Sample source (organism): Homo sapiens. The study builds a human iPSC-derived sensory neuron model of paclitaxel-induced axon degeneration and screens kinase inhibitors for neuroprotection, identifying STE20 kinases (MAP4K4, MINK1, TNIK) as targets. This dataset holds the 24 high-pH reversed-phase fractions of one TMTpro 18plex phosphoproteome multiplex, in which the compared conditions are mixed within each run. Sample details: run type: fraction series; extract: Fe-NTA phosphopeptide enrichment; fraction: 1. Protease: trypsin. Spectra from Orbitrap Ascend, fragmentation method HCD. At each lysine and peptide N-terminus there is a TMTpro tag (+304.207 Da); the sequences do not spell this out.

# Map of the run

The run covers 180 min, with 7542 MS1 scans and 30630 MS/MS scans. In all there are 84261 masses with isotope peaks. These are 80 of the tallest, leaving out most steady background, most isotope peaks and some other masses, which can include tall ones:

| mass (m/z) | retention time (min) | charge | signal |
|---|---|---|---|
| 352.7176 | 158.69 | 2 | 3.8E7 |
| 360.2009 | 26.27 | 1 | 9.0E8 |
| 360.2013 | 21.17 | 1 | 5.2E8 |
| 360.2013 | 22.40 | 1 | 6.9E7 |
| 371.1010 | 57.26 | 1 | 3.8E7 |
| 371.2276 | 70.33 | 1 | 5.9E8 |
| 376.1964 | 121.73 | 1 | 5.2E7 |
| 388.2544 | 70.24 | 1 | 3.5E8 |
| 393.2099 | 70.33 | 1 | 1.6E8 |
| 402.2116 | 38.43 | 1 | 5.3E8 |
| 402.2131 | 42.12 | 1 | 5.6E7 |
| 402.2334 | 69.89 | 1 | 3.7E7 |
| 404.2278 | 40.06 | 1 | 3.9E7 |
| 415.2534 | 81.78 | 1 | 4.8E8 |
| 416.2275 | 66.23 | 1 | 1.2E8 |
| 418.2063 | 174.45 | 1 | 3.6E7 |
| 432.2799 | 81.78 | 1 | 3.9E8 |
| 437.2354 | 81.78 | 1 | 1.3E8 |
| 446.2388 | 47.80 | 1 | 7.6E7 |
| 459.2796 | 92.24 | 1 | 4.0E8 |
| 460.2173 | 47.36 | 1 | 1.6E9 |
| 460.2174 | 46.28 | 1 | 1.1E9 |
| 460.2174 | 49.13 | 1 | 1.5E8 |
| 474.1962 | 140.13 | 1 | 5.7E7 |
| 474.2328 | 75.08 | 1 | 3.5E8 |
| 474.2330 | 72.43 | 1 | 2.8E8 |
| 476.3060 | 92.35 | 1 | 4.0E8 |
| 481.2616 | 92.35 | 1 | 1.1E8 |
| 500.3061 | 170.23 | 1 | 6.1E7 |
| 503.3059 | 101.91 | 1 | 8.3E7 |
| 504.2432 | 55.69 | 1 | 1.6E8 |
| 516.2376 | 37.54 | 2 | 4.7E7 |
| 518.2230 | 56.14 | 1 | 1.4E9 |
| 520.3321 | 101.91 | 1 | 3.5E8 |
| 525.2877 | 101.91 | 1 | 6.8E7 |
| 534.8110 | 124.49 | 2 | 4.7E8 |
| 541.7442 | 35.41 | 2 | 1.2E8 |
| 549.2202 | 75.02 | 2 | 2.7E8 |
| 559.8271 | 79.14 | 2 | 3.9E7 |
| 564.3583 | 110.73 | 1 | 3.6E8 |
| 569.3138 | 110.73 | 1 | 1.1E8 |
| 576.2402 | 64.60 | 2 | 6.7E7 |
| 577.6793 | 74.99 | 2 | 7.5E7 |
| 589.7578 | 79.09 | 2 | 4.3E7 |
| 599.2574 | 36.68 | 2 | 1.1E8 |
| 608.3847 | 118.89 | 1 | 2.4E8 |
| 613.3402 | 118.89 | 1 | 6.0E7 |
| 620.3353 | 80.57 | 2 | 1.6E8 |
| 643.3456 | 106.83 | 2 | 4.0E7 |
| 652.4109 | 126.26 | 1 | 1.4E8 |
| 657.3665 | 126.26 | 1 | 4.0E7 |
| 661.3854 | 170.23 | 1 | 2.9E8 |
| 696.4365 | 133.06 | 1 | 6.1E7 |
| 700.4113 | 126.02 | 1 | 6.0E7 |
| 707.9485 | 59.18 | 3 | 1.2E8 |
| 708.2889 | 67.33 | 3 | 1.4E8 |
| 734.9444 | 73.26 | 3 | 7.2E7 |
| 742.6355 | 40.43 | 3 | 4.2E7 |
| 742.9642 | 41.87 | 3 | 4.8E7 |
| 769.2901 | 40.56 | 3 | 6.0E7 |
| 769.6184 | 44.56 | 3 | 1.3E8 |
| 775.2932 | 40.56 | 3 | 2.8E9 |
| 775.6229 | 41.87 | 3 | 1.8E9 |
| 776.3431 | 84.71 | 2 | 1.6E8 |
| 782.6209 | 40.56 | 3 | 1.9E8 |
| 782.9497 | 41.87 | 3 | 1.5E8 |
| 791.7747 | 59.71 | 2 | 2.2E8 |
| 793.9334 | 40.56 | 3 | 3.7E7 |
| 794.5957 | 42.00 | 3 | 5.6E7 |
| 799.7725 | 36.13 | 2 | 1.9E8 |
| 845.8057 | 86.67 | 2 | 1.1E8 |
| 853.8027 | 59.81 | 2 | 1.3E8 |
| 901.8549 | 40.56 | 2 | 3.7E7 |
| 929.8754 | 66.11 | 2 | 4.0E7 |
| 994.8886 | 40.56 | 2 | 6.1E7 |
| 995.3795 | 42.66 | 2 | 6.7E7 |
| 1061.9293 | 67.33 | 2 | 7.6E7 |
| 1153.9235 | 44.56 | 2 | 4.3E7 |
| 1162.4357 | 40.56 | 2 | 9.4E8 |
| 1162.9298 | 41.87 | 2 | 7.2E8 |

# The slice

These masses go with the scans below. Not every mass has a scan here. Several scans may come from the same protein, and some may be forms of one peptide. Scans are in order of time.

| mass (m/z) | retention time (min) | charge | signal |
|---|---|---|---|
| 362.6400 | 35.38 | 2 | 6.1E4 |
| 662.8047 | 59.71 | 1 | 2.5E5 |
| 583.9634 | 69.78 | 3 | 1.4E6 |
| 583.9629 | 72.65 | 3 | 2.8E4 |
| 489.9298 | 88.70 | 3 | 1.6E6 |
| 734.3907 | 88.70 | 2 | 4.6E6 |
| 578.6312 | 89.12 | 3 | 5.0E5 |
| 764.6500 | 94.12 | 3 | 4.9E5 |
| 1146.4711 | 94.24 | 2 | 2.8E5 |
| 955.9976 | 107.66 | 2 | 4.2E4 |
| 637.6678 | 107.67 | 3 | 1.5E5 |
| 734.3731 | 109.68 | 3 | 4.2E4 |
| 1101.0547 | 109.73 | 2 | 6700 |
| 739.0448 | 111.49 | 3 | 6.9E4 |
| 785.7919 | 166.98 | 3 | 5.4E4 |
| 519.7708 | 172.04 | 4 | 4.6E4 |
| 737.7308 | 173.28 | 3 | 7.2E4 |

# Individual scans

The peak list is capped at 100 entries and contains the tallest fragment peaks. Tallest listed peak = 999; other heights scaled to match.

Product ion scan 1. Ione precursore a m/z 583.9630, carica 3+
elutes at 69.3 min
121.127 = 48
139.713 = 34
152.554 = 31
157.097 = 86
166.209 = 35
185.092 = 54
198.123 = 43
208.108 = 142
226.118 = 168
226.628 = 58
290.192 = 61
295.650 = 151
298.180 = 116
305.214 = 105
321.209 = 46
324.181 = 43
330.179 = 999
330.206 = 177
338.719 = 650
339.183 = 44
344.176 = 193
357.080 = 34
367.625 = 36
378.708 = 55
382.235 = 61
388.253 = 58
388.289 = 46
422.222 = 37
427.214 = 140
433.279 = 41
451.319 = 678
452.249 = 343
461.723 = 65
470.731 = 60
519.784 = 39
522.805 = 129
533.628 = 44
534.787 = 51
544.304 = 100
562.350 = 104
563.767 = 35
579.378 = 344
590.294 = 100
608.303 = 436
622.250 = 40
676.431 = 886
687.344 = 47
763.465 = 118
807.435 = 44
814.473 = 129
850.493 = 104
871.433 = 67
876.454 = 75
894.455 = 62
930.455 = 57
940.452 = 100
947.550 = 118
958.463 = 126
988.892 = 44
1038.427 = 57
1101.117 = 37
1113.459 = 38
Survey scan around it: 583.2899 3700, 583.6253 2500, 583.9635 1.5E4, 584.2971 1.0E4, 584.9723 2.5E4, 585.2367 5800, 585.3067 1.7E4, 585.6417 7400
Candidate: M[Oxidation]SS[Phospho]PPSSPQK
Est. probability: 85%
Could also be: M[Oxidation]S[Phospho]SPPSSPQK, probability 15%
The site of the modification is ambiguous.
Protein: Fibronectin type-III domain-containing protein 3A (FNDC3A, Q9Y2H6)
Labelled peaks (best match):
int(PS-CO)	157.097
int(PS)	185.092
int(PQ-CO)	198.123
int(PQ)	226.118
y2++	290.192
tag ion	305.214
y3-NH3++	330.206
y3++	338.719
y4++	382.235
y1+	451.319
b1+	452.249
y7++	522.805
y2-NH3+	562.350
y2+	579.378
b3-H3PO4+	608.303
y3+	676.431
y4+	763.465
y5+	850.493
y6+	947.550

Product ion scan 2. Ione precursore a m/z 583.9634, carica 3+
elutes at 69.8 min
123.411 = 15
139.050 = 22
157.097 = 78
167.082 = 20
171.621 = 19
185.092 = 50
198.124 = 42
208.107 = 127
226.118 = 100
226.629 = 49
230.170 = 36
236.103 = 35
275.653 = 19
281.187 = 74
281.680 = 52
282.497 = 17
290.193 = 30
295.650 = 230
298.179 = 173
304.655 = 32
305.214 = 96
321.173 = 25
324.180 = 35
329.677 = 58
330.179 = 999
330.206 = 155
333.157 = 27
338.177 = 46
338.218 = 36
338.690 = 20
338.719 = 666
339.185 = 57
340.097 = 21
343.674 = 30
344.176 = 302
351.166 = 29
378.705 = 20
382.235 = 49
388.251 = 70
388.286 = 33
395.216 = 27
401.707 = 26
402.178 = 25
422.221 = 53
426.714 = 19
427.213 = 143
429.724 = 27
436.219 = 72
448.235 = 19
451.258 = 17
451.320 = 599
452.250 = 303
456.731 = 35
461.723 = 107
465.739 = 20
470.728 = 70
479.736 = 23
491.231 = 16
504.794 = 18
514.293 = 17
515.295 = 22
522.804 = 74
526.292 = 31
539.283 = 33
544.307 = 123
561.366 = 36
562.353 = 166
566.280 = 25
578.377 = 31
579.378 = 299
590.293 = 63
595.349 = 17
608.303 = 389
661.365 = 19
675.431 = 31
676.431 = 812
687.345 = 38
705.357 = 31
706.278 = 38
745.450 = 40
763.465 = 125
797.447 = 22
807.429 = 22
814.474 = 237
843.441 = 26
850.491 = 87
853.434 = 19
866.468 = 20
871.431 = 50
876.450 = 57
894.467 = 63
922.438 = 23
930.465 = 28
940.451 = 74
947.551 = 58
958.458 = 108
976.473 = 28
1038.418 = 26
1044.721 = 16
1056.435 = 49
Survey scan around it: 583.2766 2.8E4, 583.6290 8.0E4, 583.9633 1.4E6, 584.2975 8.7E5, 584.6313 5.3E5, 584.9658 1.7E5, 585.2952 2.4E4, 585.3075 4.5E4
The same precursor as scan 1. Recurring here: scan 1's y2++, y3+, y3++, y4+, y4++, y5+, y6+ and y7++.
Candidate: M[Oxidation]SS[Phospho]PPSSPQK
Est. probability: 95%
Protein: Fibronectin type-III domain-containing protein 3A (FNDC3A, Q9Y2H6)
Labelled peaks:
int(PS-CO)	157.097
int(PS-H2O)	167.082
int(PS)	185.092
int(PQ-CO)	198.124
int(PQ)	226.118
y2-NH3++	281.680
y2++	290.193
tag ion	305.214
y3-NH3++	330.206
y3++	338.719
y4++	382.235
y1+	451.320
b1+	452.250
y7-NH3++	514.293
y7++	522.804
b2+	539.283
y2-H2O+	561.366
y2-NH3+	562.353
y2+	579.378
b3-H3PO4+	608.303
y3+	676.431
b4-H3PO4+	705.357
b3+	706.278
y4-H2O+	745.450
y4+	763.465
y5+	850.491
y6+	947.551
b7-H3PO4+	976.473
b7-H2O+	1056.435

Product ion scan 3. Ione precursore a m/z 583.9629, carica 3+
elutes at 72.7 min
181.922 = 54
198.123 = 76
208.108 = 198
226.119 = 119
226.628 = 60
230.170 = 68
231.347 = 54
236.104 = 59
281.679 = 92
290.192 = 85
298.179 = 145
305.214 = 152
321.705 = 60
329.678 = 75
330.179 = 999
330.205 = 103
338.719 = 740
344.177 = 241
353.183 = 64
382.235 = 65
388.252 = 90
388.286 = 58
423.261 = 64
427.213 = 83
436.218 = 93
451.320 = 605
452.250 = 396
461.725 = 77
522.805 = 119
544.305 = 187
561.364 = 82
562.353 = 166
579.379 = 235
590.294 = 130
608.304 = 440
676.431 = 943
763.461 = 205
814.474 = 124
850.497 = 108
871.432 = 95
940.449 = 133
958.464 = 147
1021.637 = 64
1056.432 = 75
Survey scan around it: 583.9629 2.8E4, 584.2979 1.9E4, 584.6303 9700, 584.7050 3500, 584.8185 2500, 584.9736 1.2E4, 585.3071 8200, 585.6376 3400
The same precursor as scan 1, but 3 min later. Recurring here: that scan's y2+, y2++, y3+, y3++, y4+, y4++, y5+ and y7++.
Candidate: M[Oxidation]SS[Phospho]PPSSPQK
Est. probability: 85%
Could also be: M[Oxidation]S[Phospho]SPPSSPQK, probability 10%
The site of the modification is ambiguous.
Protein: Fibronectin type-III domain-containing protein 3A (FNDC3A, Q9Y2H6)
Labelled peaks (best match):
int(PQ-CO)	198.123
int(PQ)	226.119
y2-NH3++	281.679
y2++	290.192
tag ion	305.214
y3-NH3++	330.205
y3++	338.719
y4++	382.235
y1+	451.320
b1+	452.250
y7++	522.805
y2-NH3+	562.353
y2+	579.379
b3-H3PO4+	608.304
y3+	676.431
y4+	763.461
y5+	850.497
b7-H2O+	1056.432

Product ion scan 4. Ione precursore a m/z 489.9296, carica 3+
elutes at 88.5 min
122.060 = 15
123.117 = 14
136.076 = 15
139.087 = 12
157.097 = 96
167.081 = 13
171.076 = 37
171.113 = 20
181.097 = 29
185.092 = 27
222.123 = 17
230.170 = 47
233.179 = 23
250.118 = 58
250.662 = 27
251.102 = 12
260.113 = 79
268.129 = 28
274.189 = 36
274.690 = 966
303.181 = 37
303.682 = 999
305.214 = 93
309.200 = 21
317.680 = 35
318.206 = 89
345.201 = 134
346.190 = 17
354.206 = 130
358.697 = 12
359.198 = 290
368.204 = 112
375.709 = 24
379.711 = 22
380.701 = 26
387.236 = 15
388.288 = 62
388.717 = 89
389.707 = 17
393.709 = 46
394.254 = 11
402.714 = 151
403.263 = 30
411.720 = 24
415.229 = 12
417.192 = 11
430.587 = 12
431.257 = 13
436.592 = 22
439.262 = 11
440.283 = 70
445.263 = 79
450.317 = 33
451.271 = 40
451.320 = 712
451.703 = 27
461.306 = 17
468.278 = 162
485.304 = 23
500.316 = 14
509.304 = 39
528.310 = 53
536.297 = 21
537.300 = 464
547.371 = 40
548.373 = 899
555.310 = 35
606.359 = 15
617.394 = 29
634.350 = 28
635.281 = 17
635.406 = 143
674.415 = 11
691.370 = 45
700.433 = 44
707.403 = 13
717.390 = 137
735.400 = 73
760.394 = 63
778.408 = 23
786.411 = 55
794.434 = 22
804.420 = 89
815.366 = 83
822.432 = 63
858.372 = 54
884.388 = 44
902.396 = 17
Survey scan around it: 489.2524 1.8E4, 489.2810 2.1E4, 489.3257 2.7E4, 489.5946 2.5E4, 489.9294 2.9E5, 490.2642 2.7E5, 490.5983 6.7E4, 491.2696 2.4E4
Candidate: YS[Phospho]PTSPK
Est. probability: 99%
Protein: DNA-directed RNA polymerase II subunit RPB1 (POLR2A, P24928)
Labelled peaks:
imm Y	136.076
int(SP-CO)	157.097
int(SP-H2O)	167.081
int(SP)	185.092
y2++	274.690
tag ion	305.214
y3-H2O++	309.200
y3++	318.206
a1+	440.283
y1+	451.320
b1+	468.278
b2-H3PO4+	537.300
y2+	548.373
y3-H2O+	617.394
b3-H3PO4+	634.350
b2+	635.281
y3+	635.406
b4-H3PO4+	735.400
b4-H2O+	815.366
b5-H3PO4+	822.432
b5-H2O+	902.396

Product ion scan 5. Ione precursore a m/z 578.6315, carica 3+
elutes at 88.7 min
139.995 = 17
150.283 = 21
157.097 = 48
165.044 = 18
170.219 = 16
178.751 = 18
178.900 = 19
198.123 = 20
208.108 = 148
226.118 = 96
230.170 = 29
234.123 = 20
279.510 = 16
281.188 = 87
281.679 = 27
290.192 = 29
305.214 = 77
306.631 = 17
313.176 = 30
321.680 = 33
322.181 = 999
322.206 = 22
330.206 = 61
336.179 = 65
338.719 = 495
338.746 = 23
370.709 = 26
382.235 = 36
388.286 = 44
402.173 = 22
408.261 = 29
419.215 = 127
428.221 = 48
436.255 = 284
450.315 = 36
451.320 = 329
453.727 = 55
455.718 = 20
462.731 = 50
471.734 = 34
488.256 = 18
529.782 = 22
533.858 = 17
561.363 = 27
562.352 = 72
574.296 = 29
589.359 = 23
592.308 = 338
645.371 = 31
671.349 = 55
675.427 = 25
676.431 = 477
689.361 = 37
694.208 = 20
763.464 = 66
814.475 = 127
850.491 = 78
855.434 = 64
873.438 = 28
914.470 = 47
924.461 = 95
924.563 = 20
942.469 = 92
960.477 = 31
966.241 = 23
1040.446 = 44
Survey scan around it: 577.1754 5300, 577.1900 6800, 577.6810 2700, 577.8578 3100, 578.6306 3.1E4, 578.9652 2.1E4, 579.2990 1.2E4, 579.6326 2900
Against scan 3, this peptide measures about 15.99 Da lighter. Shared peaks include that scan's y1+, y2++, y3+, y3++, y4+, y4++ and y5+. Shifted by that mass: that scan's b1+ to 436.255.
Candidate: MSS[Phospho]PPSSPQK
Est. probability: 85%
Could also be: MS[Phospho]SPPSSPQK, probability 10%
The site of the modification is ambiguous.
Protein: Fibronectin type-III domain-containing protein 3A (FNDC3A, Q9Y2H6)
Labelled peaks (best match):
int(PQ-CO)	198.123
int(PQ)	226.118
y2-NH3++	281.679
y2++	290.192
tag ion	305.214
y3-NH3++	330.206
y3++	338.719
y4++	382.235
a1+	408.261
b1+	436.255
y1+	451.320
y2-NH3+	562.352
b3-H3PO4+	592.308
y3+	676.431
b4-H3PO4+	689.361
y4+	763.464
y5+	850.491
b6-H3PO4+	873.438
b7-H3PO4+	960.477
b7-H2O+	1040.446

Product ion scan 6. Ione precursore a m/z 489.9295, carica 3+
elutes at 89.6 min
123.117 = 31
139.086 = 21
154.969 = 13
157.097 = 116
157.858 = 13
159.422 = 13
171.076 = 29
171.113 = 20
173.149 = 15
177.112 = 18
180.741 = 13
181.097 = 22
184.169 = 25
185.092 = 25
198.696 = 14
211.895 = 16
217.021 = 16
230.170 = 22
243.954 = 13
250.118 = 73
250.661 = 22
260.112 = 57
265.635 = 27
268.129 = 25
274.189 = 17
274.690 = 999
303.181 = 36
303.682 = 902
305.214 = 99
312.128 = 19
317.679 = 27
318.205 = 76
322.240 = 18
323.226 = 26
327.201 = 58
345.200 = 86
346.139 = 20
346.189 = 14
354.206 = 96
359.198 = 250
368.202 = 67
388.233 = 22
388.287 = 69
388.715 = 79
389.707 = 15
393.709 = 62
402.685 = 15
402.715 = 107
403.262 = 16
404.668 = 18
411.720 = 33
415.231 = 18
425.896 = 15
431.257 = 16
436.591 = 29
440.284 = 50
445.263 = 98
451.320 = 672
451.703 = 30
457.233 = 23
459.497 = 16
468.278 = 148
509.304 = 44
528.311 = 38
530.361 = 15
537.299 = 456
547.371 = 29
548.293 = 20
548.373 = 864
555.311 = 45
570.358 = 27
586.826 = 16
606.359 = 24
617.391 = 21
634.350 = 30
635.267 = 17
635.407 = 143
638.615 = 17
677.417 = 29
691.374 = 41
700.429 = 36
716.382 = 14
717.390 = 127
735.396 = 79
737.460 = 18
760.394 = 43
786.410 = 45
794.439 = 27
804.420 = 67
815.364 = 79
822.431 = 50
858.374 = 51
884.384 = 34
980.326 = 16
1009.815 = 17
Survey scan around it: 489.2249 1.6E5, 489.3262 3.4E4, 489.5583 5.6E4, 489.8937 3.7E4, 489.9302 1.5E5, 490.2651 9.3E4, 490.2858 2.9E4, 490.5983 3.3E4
Same precursor as scan 4. Shared peaks include scan 4's b1+, y1+, y2+, y2++, y3+ and y3++.
Candidate: YS[Phospho]PTSPK
Est. probability: 95%
Protein: DNA-directed RNA polymerase II subunit RPB1 (POLR2A, P24928)
Labelled peaks:
int(SP-CO)	157.097
int(SP)	185.092
y2++	274.690
tag ion	305.214
y3++	318.205
a1+	440.284
y1+	451.320
b1+	468.278
y2-H2O+	530.361
b2-H3PO4+	537.299
y2+	548.373
y3-H2O+	617.391
b3-H3PO4+	634.350
y3+	635.407
b4-H3PO4+	735.396
b4-H2O+	815.364
b5-H3PO4+	822.431

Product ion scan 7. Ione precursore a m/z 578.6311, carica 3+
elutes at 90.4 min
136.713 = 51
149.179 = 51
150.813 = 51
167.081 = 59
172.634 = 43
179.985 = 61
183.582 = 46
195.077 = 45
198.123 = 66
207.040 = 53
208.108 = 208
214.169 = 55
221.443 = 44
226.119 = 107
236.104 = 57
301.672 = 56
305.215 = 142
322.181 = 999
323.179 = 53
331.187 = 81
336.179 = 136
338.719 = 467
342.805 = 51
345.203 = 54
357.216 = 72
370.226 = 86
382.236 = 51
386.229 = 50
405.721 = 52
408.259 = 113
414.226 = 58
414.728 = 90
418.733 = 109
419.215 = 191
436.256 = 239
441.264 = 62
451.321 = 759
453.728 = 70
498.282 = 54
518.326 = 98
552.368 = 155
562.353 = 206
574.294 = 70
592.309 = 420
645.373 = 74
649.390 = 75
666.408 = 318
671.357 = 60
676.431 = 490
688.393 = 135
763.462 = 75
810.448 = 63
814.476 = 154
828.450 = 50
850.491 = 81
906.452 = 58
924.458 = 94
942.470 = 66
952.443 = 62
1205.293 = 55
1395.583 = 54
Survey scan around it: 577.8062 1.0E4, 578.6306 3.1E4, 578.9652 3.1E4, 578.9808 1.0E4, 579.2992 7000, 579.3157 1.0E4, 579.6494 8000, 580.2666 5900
Same precursor as scan 5, but 2 min later. Recurring here: that scan's b1+, y1+, y3+, y3++, y4+, y4++ and y5+.
Candidate: MSS[Phospho]PPSSPQK
Est. probability: 80%
Could also be: MS[Phospho]SPPSSPQK, probability 15%
The site of the modification is ambiguous.
Protein: Fibronectin type-III domain-containing protein 3A (FNDC3A, Q9Y2H6)
Labelled peaks (best match):
tag ion	305.215
y3++	338.719
y4++	382.236
a1+	408.259
b1+	436.256
y1+	451.321
y2-NH3+	562.353
b3-H3PO4+	592.309
y3+	676.431
y4+	763.462
y5+	850.491

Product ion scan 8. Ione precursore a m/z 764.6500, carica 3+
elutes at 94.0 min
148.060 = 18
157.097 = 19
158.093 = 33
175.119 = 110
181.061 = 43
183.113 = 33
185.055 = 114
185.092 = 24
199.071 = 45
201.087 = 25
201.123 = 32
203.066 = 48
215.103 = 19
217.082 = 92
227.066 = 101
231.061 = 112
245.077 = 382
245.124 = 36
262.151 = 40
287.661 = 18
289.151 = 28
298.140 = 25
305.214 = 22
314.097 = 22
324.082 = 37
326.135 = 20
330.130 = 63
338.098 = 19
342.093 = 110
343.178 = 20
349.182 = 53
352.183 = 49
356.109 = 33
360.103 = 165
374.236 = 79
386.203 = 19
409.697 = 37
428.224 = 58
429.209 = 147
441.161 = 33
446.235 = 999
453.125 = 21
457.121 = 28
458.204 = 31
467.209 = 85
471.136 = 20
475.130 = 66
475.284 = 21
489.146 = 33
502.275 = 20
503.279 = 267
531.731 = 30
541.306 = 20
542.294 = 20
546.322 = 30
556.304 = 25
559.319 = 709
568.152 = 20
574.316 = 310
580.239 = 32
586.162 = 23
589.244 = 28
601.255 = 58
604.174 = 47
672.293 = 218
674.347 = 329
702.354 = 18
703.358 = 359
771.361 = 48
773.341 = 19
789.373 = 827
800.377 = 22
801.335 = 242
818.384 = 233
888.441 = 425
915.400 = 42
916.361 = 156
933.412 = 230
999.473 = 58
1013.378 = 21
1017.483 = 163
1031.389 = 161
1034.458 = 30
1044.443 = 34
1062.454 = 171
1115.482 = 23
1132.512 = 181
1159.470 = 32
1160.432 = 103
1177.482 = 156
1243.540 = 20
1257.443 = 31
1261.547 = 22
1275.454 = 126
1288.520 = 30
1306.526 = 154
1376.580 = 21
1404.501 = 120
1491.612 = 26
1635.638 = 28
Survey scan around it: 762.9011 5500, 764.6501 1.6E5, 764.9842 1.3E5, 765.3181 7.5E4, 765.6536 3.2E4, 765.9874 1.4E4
Candidate: S[Phospho]EAEDDEDEVDDLPSSR
Est. probability: 99%
Protein: Kinase suppressor of Ras 1 (KSR1, Q8IVT5)
Labelled peaks:
int(PS-CO)	157.097
y1-NH3+	158.093
y1+	175.119
int(PS)	185.092
int(EA)	201.087
int(DD-CO)	203.066
int(VD)	215.103
int(ED-CO)	217.082
int(ED-H2O)	227.066
int(DD)	231.061
int(ED)	245.077
y2-NH3+	245.124
y2+	262.151
tag ion	305.214
int(EAE)	330.130
int(EDD-H2O)	342.093
y3+	349.182
int(EDD)	360.103
y4-H2O+	428.224
y4-NH3+	429.209
y4+	446.235
int(DDED)	475.130
int(EDDE)	489.146
b2-H3PO4+	503.279
y5-H2O+	541.306
y5-NH3+	542.294
y5+	559.319
b3-H3PO4+	574.316
b2+	601.255
b3+	672.293
y6+	674.347
b4-H3PO4+	703.358
y7-H2O+	771.361
a4+	773.341
y7+	789.373
b4+	801.335
b5-H3PO4+	818.384
y8+	888.441
b5+	916.361
b6-H3PO4+	933.412
y9-H2O+	999.473
b6-H2O+	1013.378
y9+	1017.483
b6+	1031.389
b7-H3PO4+	1062.454
y10-NH3+	1115.482
y10+	1132.512
b7+	1160.432
b8-H3PO4+	1177.482
y11-H2O+	1243.540
b8-H2O+	1257.443
y11+	1261.547
b8+	1275.454
b9-H3PO4+	1306.526
y12+	1376.580
b9+	1404.501
y13+	1491.612
b12-H3PO4+	1635.638

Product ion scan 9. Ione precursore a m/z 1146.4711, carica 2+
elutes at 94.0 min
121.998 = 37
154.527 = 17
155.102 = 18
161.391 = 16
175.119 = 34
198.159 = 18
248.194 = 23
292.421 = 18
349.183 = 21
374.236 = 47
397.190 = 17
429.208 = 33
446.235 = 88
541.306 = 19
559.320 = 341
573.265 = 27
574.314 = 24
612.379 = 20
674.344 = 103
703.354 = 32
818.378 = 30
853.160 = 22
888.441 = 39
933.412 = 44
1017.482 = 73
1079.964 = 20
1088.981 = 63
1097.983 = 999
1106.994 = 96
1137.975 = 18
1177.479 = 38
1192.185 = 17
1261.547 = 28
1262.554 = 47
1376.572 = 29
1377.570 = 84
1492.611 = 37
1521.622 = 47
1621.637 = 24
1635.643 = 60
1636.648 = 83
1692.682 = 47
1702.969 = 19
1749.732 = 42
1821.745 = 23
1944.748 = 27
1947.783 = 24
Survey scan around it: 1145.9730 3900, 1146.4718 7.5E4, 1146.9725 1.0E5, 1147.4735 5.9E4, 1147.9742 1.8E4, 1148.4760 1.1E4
The same neutral mass as scan 8, at another charge and at about the same time. Shared peaks include scan 8's y3+, y4+, y5+, y6+, y8+, y9+, y11+ and y12+.
Candidate: S[Phospho]EAEDDEDEVDDLPSSR
Est. probability: 99%
Protein: Kinase suppressor of Ras 1 (KSR1, Q8IVT5)
Labelled peaks:
y1+	175.119
y3+	349.183
y4-NH3+	429.208
y4+	446.235
y5-H2O+	541.306
y5+	559.320
a2+	573.265
b3-H3PO4+	574.314
y6+	674.344
b4-H3PO4+	703.354
b5-H3PO4+	818.378
y8+	888.441
b6-H3PO4+	933.412
y9+	1017.482
b8-H3PO4+	1177.479
y11+	1261.547
y12+	1376.572
b12-H3PO4+	1635.643
b12-H3PO4+ iso1	1636.648

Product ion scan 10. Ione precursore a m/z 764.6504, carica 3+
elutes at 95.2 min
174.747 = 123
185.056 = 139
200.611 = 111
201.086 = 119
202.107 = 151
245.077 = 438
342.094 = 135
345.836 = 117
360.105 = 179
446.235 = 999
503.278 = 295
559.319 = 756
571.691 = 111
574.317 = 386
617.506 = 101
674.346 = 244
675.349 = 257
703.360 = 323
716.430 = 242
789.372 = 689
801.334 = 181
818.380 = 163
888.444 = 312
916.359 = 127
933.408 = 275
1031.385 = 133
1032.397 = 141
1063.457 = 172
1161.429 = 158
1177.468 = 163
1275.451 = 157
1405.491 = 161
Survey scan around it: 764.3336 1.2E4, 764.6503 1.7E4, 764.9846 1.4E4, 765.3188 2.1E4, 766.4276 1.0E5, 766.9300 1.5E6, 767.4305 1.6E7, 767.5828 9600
The same precursor as scan 8. Shared peaks include scan 8's b5+, b6+, b8+, y4+, y5+, y6+, y7+ and y8+.
Candidate: S[Phospho]EAEDDEDEVDDLPSSR
Est. probability: 99%
Protein: Kinase suppressor of Ras 1 (KSR1, Q8IVT5)
Labelled peaks:
int(EA)	201.086
int(ED)	245.077
int(EDD-H2O)	342.094
int(EDD)	360.105
y4+	446.235
b2-H3PO4+	503.278
y5+	559.319
b3-H3PO4+	574.317
y6+	674.346
b4-H3PO4+	703.360
y7+	789.372
b4+	801.334
b5-H3PO4+	818.380
y8+	888.444
b5+	916.359
b6-H3PO4+	933.408
b6+	1031.385
b6+ iso1	1032.397
b8+	1275.451

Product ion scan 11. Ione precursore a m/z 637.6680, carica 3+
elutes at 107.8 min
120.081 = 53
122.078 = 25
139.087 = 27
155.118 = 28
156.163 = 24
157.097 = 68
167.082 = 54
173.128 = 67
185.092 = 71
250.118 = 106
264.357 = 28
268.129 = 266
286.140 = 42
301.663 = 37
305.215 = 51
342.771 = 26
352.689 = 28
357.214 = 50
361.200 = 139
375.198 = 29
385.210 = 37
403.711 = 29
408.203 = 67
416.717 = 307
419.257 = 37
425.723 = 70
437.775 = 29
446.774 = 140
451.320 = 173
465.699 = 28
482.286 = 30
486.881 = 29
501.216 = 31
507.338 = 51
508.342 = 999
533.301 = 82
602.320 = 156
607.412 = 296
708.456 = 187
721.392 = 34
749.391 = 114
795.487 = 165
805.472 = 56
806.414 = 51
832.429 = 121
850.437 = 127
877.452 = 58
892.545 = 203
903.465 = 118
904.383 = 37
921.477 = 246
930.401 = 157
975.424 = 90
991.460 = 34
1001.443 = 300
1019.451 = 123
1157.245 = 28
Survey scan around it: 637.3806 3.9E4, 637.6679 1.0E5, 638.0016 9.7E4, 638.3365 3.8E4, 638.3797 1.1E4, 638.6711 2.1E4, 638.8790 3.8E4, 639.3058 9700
Candidate: NNS[Phospho]FTAPSTVGK
Est. probability: 99%
Protein: Poly(A)-specific ribonuclease PARN (PARN, O95453)
Labelled peaks:
imm F	120.081
int(VG)	157.097
int(PS-H2O)	167.082
int(PS)	185.092
int(PST-H2O)	268.129
int(PST)	286.140
tag ion	305.215
int(PSTV)	385.210
b1+	419.257
y6-H2O++	437.775
y6++	446.774
y1+	451.320
y2+	508.342
b2+	533.301
b3-H3PO4+	602.320
y3+	607.412
y4+	708.456
b4-H3PO4+	749.391
y5+	795.487
b5-H3PO4+	850.437
y6+	892.545
b6-H3PO4+	921.477
b5-H2O+	930.401
a6+	991.460
b6-H2O+	1001.443
b6+	1019.451

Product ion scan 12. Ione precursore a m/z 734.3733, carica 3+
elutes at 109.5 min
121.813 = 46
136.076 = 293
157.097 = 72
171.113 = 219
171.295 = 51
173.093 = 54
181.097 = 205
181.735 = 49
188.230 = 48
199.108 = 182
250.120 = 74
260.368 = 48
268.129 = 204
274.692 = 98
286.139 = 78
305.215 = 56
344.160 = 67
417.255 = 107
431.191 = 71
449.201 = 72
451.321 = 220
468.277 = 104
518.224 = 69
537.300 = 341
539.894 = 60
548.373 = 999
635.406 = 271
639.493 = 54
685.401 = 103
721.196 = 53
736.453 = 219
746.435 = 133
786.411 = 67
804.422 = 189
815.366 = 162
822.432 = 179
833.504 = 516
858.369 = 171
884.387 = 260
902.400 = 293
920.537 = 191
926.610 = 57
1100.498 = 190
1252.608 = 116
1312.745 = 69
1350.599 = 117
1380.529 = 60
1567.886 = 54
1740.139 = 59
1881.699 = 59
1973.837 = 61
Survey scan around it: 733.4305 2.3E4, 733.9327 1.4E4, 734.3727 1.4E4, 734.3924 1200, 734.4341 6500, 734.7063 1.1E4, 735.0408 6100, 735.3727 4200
Compared with scan 4, this peptide measures about 733.33 Da heavier. The peaks in common include scan 4's b1+, y1+, y2+, y2++ and y3+.
Candidate: YS[Phospho]PTSPTYSPTSPK
Est. probability: 98%
Protein: DNA-directed RNA polymerase II subunit RPB1 (POLR2A, P24928)
Labelled peaks:
imm Y	136.076
int(PT-CO)	171.113
int(PT-H2O)	181.097
int(PT)	199.108
int(PTS-H2O)	268.129
y2++	274.692
int(PTS)	286.139
tag ion	305.215
y5++	417.255
int(SPTY)	449.201
y1+	451.321
b1+	468.277
b2-H3PO4+	537.300
y2+	548.373
y3+	635.406
y4+	736.453
b4-H2O+	815.366
b5-H3PO4+	822.432
y5+	833.504
b5-H2O+	902.400
y6+	920.537
b7-H2O+	1100.498
b9-H2O+	1350.599

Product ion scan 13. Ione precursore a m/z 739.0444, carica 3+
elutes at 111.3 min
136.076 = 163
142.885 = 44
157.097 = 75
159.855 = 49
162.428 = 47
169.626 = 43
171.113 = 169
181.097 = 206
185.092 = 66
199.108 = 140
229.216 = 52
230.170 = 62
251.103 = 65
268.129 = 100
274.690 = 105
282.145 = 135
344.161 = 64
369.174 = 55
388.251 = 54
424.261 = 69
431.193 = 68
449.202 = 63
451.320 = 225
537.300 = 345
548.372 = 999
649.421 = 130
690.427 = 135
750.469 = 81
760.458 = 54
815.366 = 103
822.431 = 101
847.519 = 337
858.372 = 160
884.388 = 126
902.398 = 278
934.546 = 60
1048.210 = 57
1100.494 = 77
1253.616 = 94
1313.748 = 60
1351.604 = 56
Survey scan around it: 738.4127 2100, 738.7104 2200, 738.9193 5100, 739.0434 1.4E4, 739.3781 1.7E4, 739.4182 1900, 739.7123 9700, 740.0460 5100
Candidate: YS[Phospho]PTSPTYSPTTPK
Est. probability: 98%
Protein: DNA-directed RNA polymerase II subunit RPB1 (POLR2A, P24928)
Labelled peaks:
imm Y	136.076
int(SP-CO)	157.097
int(PT-CO)	171.113
int(PT-H2O)	181.097
int(SP)	185.092
int(PT)	199.108
int(YS)	251.103
y2++	274.690
y5++	424.261
int(SPTY)	449.202
y1+	451.320
b2-H3PO4+	537.300
y2+	548.372
y3+	649.421
y4+	750.469
b4-H2O+	815.366
b5-H3PO4+	822.431
y5+	847.519
b5-H2O+	902.398
y6+	934.546
b7-H2O+	1100.494

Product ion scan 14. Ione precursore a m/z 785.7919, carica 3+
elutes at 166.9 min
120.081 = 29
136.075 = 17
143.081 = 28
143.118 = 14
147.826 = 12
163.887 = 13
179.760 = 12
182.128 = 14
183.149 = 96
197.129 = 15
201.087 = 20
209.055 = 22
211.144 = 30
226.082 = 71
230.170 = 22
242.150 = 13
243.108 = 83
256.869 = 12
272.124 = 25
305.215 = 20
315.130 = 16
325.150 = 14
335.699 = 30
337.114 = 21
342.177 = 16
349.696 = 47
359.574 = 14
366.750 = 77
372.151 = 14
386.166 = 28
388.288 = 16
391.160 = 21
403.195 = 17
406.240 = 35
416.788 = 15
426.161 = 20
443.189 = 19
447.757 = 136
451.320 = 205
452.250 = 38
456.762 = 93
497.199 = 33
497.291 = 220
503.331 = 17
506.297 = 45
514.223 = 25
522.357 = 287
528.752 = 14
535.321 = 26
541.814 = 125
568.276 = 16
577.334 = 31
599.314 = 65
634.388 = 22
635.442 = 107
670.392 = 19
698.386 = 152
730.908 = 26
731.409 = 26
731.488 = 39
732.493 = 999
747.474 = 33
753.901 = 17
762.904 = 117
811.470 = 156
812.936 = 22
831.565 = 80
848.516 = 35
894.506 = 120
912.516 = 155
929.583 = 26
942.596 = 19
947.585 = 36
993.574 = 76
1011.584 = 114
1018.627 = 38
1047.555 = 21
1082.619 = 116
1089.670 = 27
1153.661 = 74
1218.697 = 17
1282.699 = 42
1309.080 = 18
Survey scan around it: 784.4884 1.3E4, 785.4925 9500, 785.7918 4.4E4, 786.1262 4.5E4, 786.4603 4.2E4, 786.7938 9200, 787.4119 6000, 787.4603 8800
Candidate: M[Oxidation]FVLTVAAENQVPLAK
Est. probability: 99%
Protein: Cadherin-2 (CDH2, P19022)
Labelled peaks:
imm F	120.081
int(AA)	143.081
int(PL-CO)	183.149
int(VP)	197.129
int(AE)	201.087
int(PL)	211.144
int(VAA)	242.150
int(NQ)	243.108
int(AAE)	272.124
tag ion	305.215
int(AEN)	315.130
int(NQV)	342.177
y4++	366.750
int(ENQ)	372.151
int(AAEN)	386.166
int(AENQ)	443.189
y1+	451.320
b1+	452.250
y2+	522.357
b2-CH4SO+	535.321
b2+	599.314
b3-CH4SO+	634.388
y3+	635.442
a3+	670.392
b3+	698.386
y4+	732.493
b4-CH4SO+	747.474
b4+	811.470
y5+	831.565
b5-CH4SO+	848.516
b5-H2O+	894.506
b5+	912.516
y6-NH3+	942.596
b6-CH4SO+	947.585
b6-H2O+	993.574
b6+	1011.584
b7-CH4SO+	1018.627
b7+	1082.619
b8+	1153.661
b9-CH4SO+	1218.697
b9+	1282.699

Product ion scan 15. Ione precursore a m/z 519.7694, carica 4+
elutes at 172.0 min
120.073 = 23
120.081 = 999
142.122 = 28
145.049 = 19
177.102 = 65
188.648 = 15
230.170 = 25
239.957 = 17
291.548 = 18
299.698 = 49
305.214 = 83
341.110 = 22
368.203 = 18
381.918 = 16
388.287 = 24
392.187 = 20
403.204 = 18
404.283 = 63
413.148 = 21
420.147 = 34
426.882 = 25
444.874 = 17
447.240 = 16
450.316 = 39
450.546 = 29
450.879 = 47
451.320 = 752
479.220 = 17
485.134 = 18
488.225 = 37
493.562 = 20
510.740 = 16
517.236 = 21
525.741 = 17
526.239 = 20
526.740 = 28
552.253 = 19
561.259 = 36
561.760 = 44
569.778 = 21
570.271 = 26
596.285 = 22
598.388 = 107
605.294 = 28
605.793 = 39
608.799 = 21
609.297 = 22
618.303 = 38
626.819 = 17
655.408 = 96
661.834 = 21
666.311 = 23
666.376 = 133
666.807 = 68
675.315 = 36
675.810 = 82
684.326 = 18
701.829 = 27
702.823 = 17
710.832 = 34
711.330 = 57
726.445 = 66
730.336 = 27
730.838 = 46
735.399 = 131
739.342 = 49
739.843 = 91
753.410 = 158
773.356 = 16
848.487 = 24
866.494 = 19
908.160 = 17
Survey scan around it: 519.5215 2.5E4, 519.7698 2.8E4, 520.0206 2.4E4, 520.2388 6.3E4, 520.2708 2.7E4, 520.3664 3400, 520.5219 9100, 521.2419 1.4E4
Candidate: no reliable match

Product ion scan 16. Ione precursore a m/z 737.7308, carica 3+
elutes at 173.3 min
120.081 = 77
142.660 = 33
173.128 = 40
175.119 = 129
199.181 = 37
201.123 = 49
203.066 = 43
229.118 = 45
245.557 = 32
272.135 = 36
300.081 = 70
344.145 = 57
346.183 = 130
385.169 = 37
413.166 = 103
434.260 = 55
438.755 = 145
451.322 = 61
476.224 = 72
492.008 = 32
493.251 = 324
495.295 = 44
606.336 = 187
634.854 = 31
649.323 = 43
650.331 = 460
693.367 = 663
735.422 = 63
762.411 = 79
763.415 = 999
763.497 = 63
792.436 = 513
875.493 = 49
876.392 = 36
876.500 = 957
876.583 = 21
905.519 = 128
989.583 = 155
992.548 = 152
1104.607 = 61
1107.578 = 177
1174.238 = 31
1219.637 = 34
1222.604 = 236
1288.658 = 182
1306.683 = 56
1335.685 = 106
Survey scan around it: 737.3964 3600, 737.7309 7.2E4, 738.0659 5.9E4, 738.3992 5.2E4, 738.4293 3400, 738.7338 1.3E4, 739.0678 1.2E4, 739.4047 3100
Candidate: ETDLLLDDSLVSIFGNR
Est. probability: 99%
Protein: Peroxiredoxin-5, mitochondrial (PRDX5, P30044)
Labelled peaks:
imm F	120.081
int(SL-CO)	173.128
y1+	175.119
int(SL)	201.123
int(DS)	203.066
int(DL)	229.118
y2-NH3+	272.135
int(LDD)	344.145
y3+	346.183
b1+	434.260
y4-NH3+	476.224
y4+	493.251
y5+	606.336
b3+	650.331
y6+	693.367
a4+	735.422
b4+	763.415
y7+	792.436
b5+	876.500
y8+	905.519
b6+	989.583
y9+	992.548
b7+	1104.607
y10+	1107.578
b8+	1219.637
y11+	1222.604
b9-H2O+	1288.658
y12+	1335.685

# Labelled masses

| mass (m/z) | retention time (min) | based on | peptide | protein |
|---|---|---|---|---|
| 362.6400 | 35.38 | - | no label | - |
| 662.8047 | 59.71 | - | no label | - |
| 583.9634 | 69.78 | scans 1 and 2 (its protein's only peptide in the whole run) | M[Oxidation]SS[Phospho]PPSSPQK | FNDC3A (rests on one peptide) |
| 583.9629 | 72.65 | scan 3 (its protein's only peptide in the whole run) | M[Oxidation]SS[Phospho]PPSSPQK (site uncertain) | FNDC3A (rests on one peptide) |
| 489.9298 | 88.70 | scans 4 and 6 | YS[Phospho]PTSPK | POLR2A |
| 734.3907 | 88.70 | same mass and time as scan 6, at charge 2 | YS[Phospho]PTSPK | POLR2A |
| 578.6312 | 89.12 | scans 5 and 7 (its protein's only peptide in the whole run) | MSS[Phospho]PPSSPQK (site uncertain) | FNDC3A (rests on one peptide) |
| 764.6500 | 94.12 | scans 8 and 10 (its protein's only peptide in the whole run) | S[Phospho]EAEDDEDEVDDLPSSR | KSR1 (rests on one peptide) |
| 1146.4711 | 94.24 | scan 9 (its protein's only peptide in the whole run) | S[Phospho]EAEDDEDEVDDLPSSR | KSR1 (rests on one peptide) |
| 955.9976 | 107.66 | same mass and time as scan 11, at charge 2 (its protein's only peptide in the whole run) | NNS[Phospho]FTAPSTVGK | PARN (rests on one peptide) |
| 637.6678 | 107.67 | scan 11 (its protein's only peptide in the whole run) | NNS[Phospho]FTAPSTVGK | PARN (rests on one peptide) |
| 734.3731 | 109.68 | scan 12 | YS[Phospho]PTSPTYSPTSPK | POLR2A |
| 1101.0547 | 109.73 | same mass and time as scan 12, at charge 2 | YS[Phospho]PTSPTYSPTSPK | POLR2A |
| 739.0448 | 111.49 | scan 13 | YS[Phospho]PTSPTYSPTTPK | POLR2A |
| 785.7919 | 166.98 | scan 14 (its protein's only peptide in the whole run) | M[Oxidation]FVLTVAAENQVPLAK | CDH2 (rests on one peptide) |
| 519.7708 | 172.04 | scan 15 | no label | - |
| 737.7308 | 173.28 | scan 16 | ETDLLLDDSLVSIFGNR | PRDX5 |

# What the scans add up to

- Scans 4, 6, 12 and 13: 3 peptides of DNA-directed RNA polymerase II subunit RPB1 (POLR2A, P24928). These scans cover residues 1860-1866, 1874-1887 and 1909-1922 of its 1970 residues.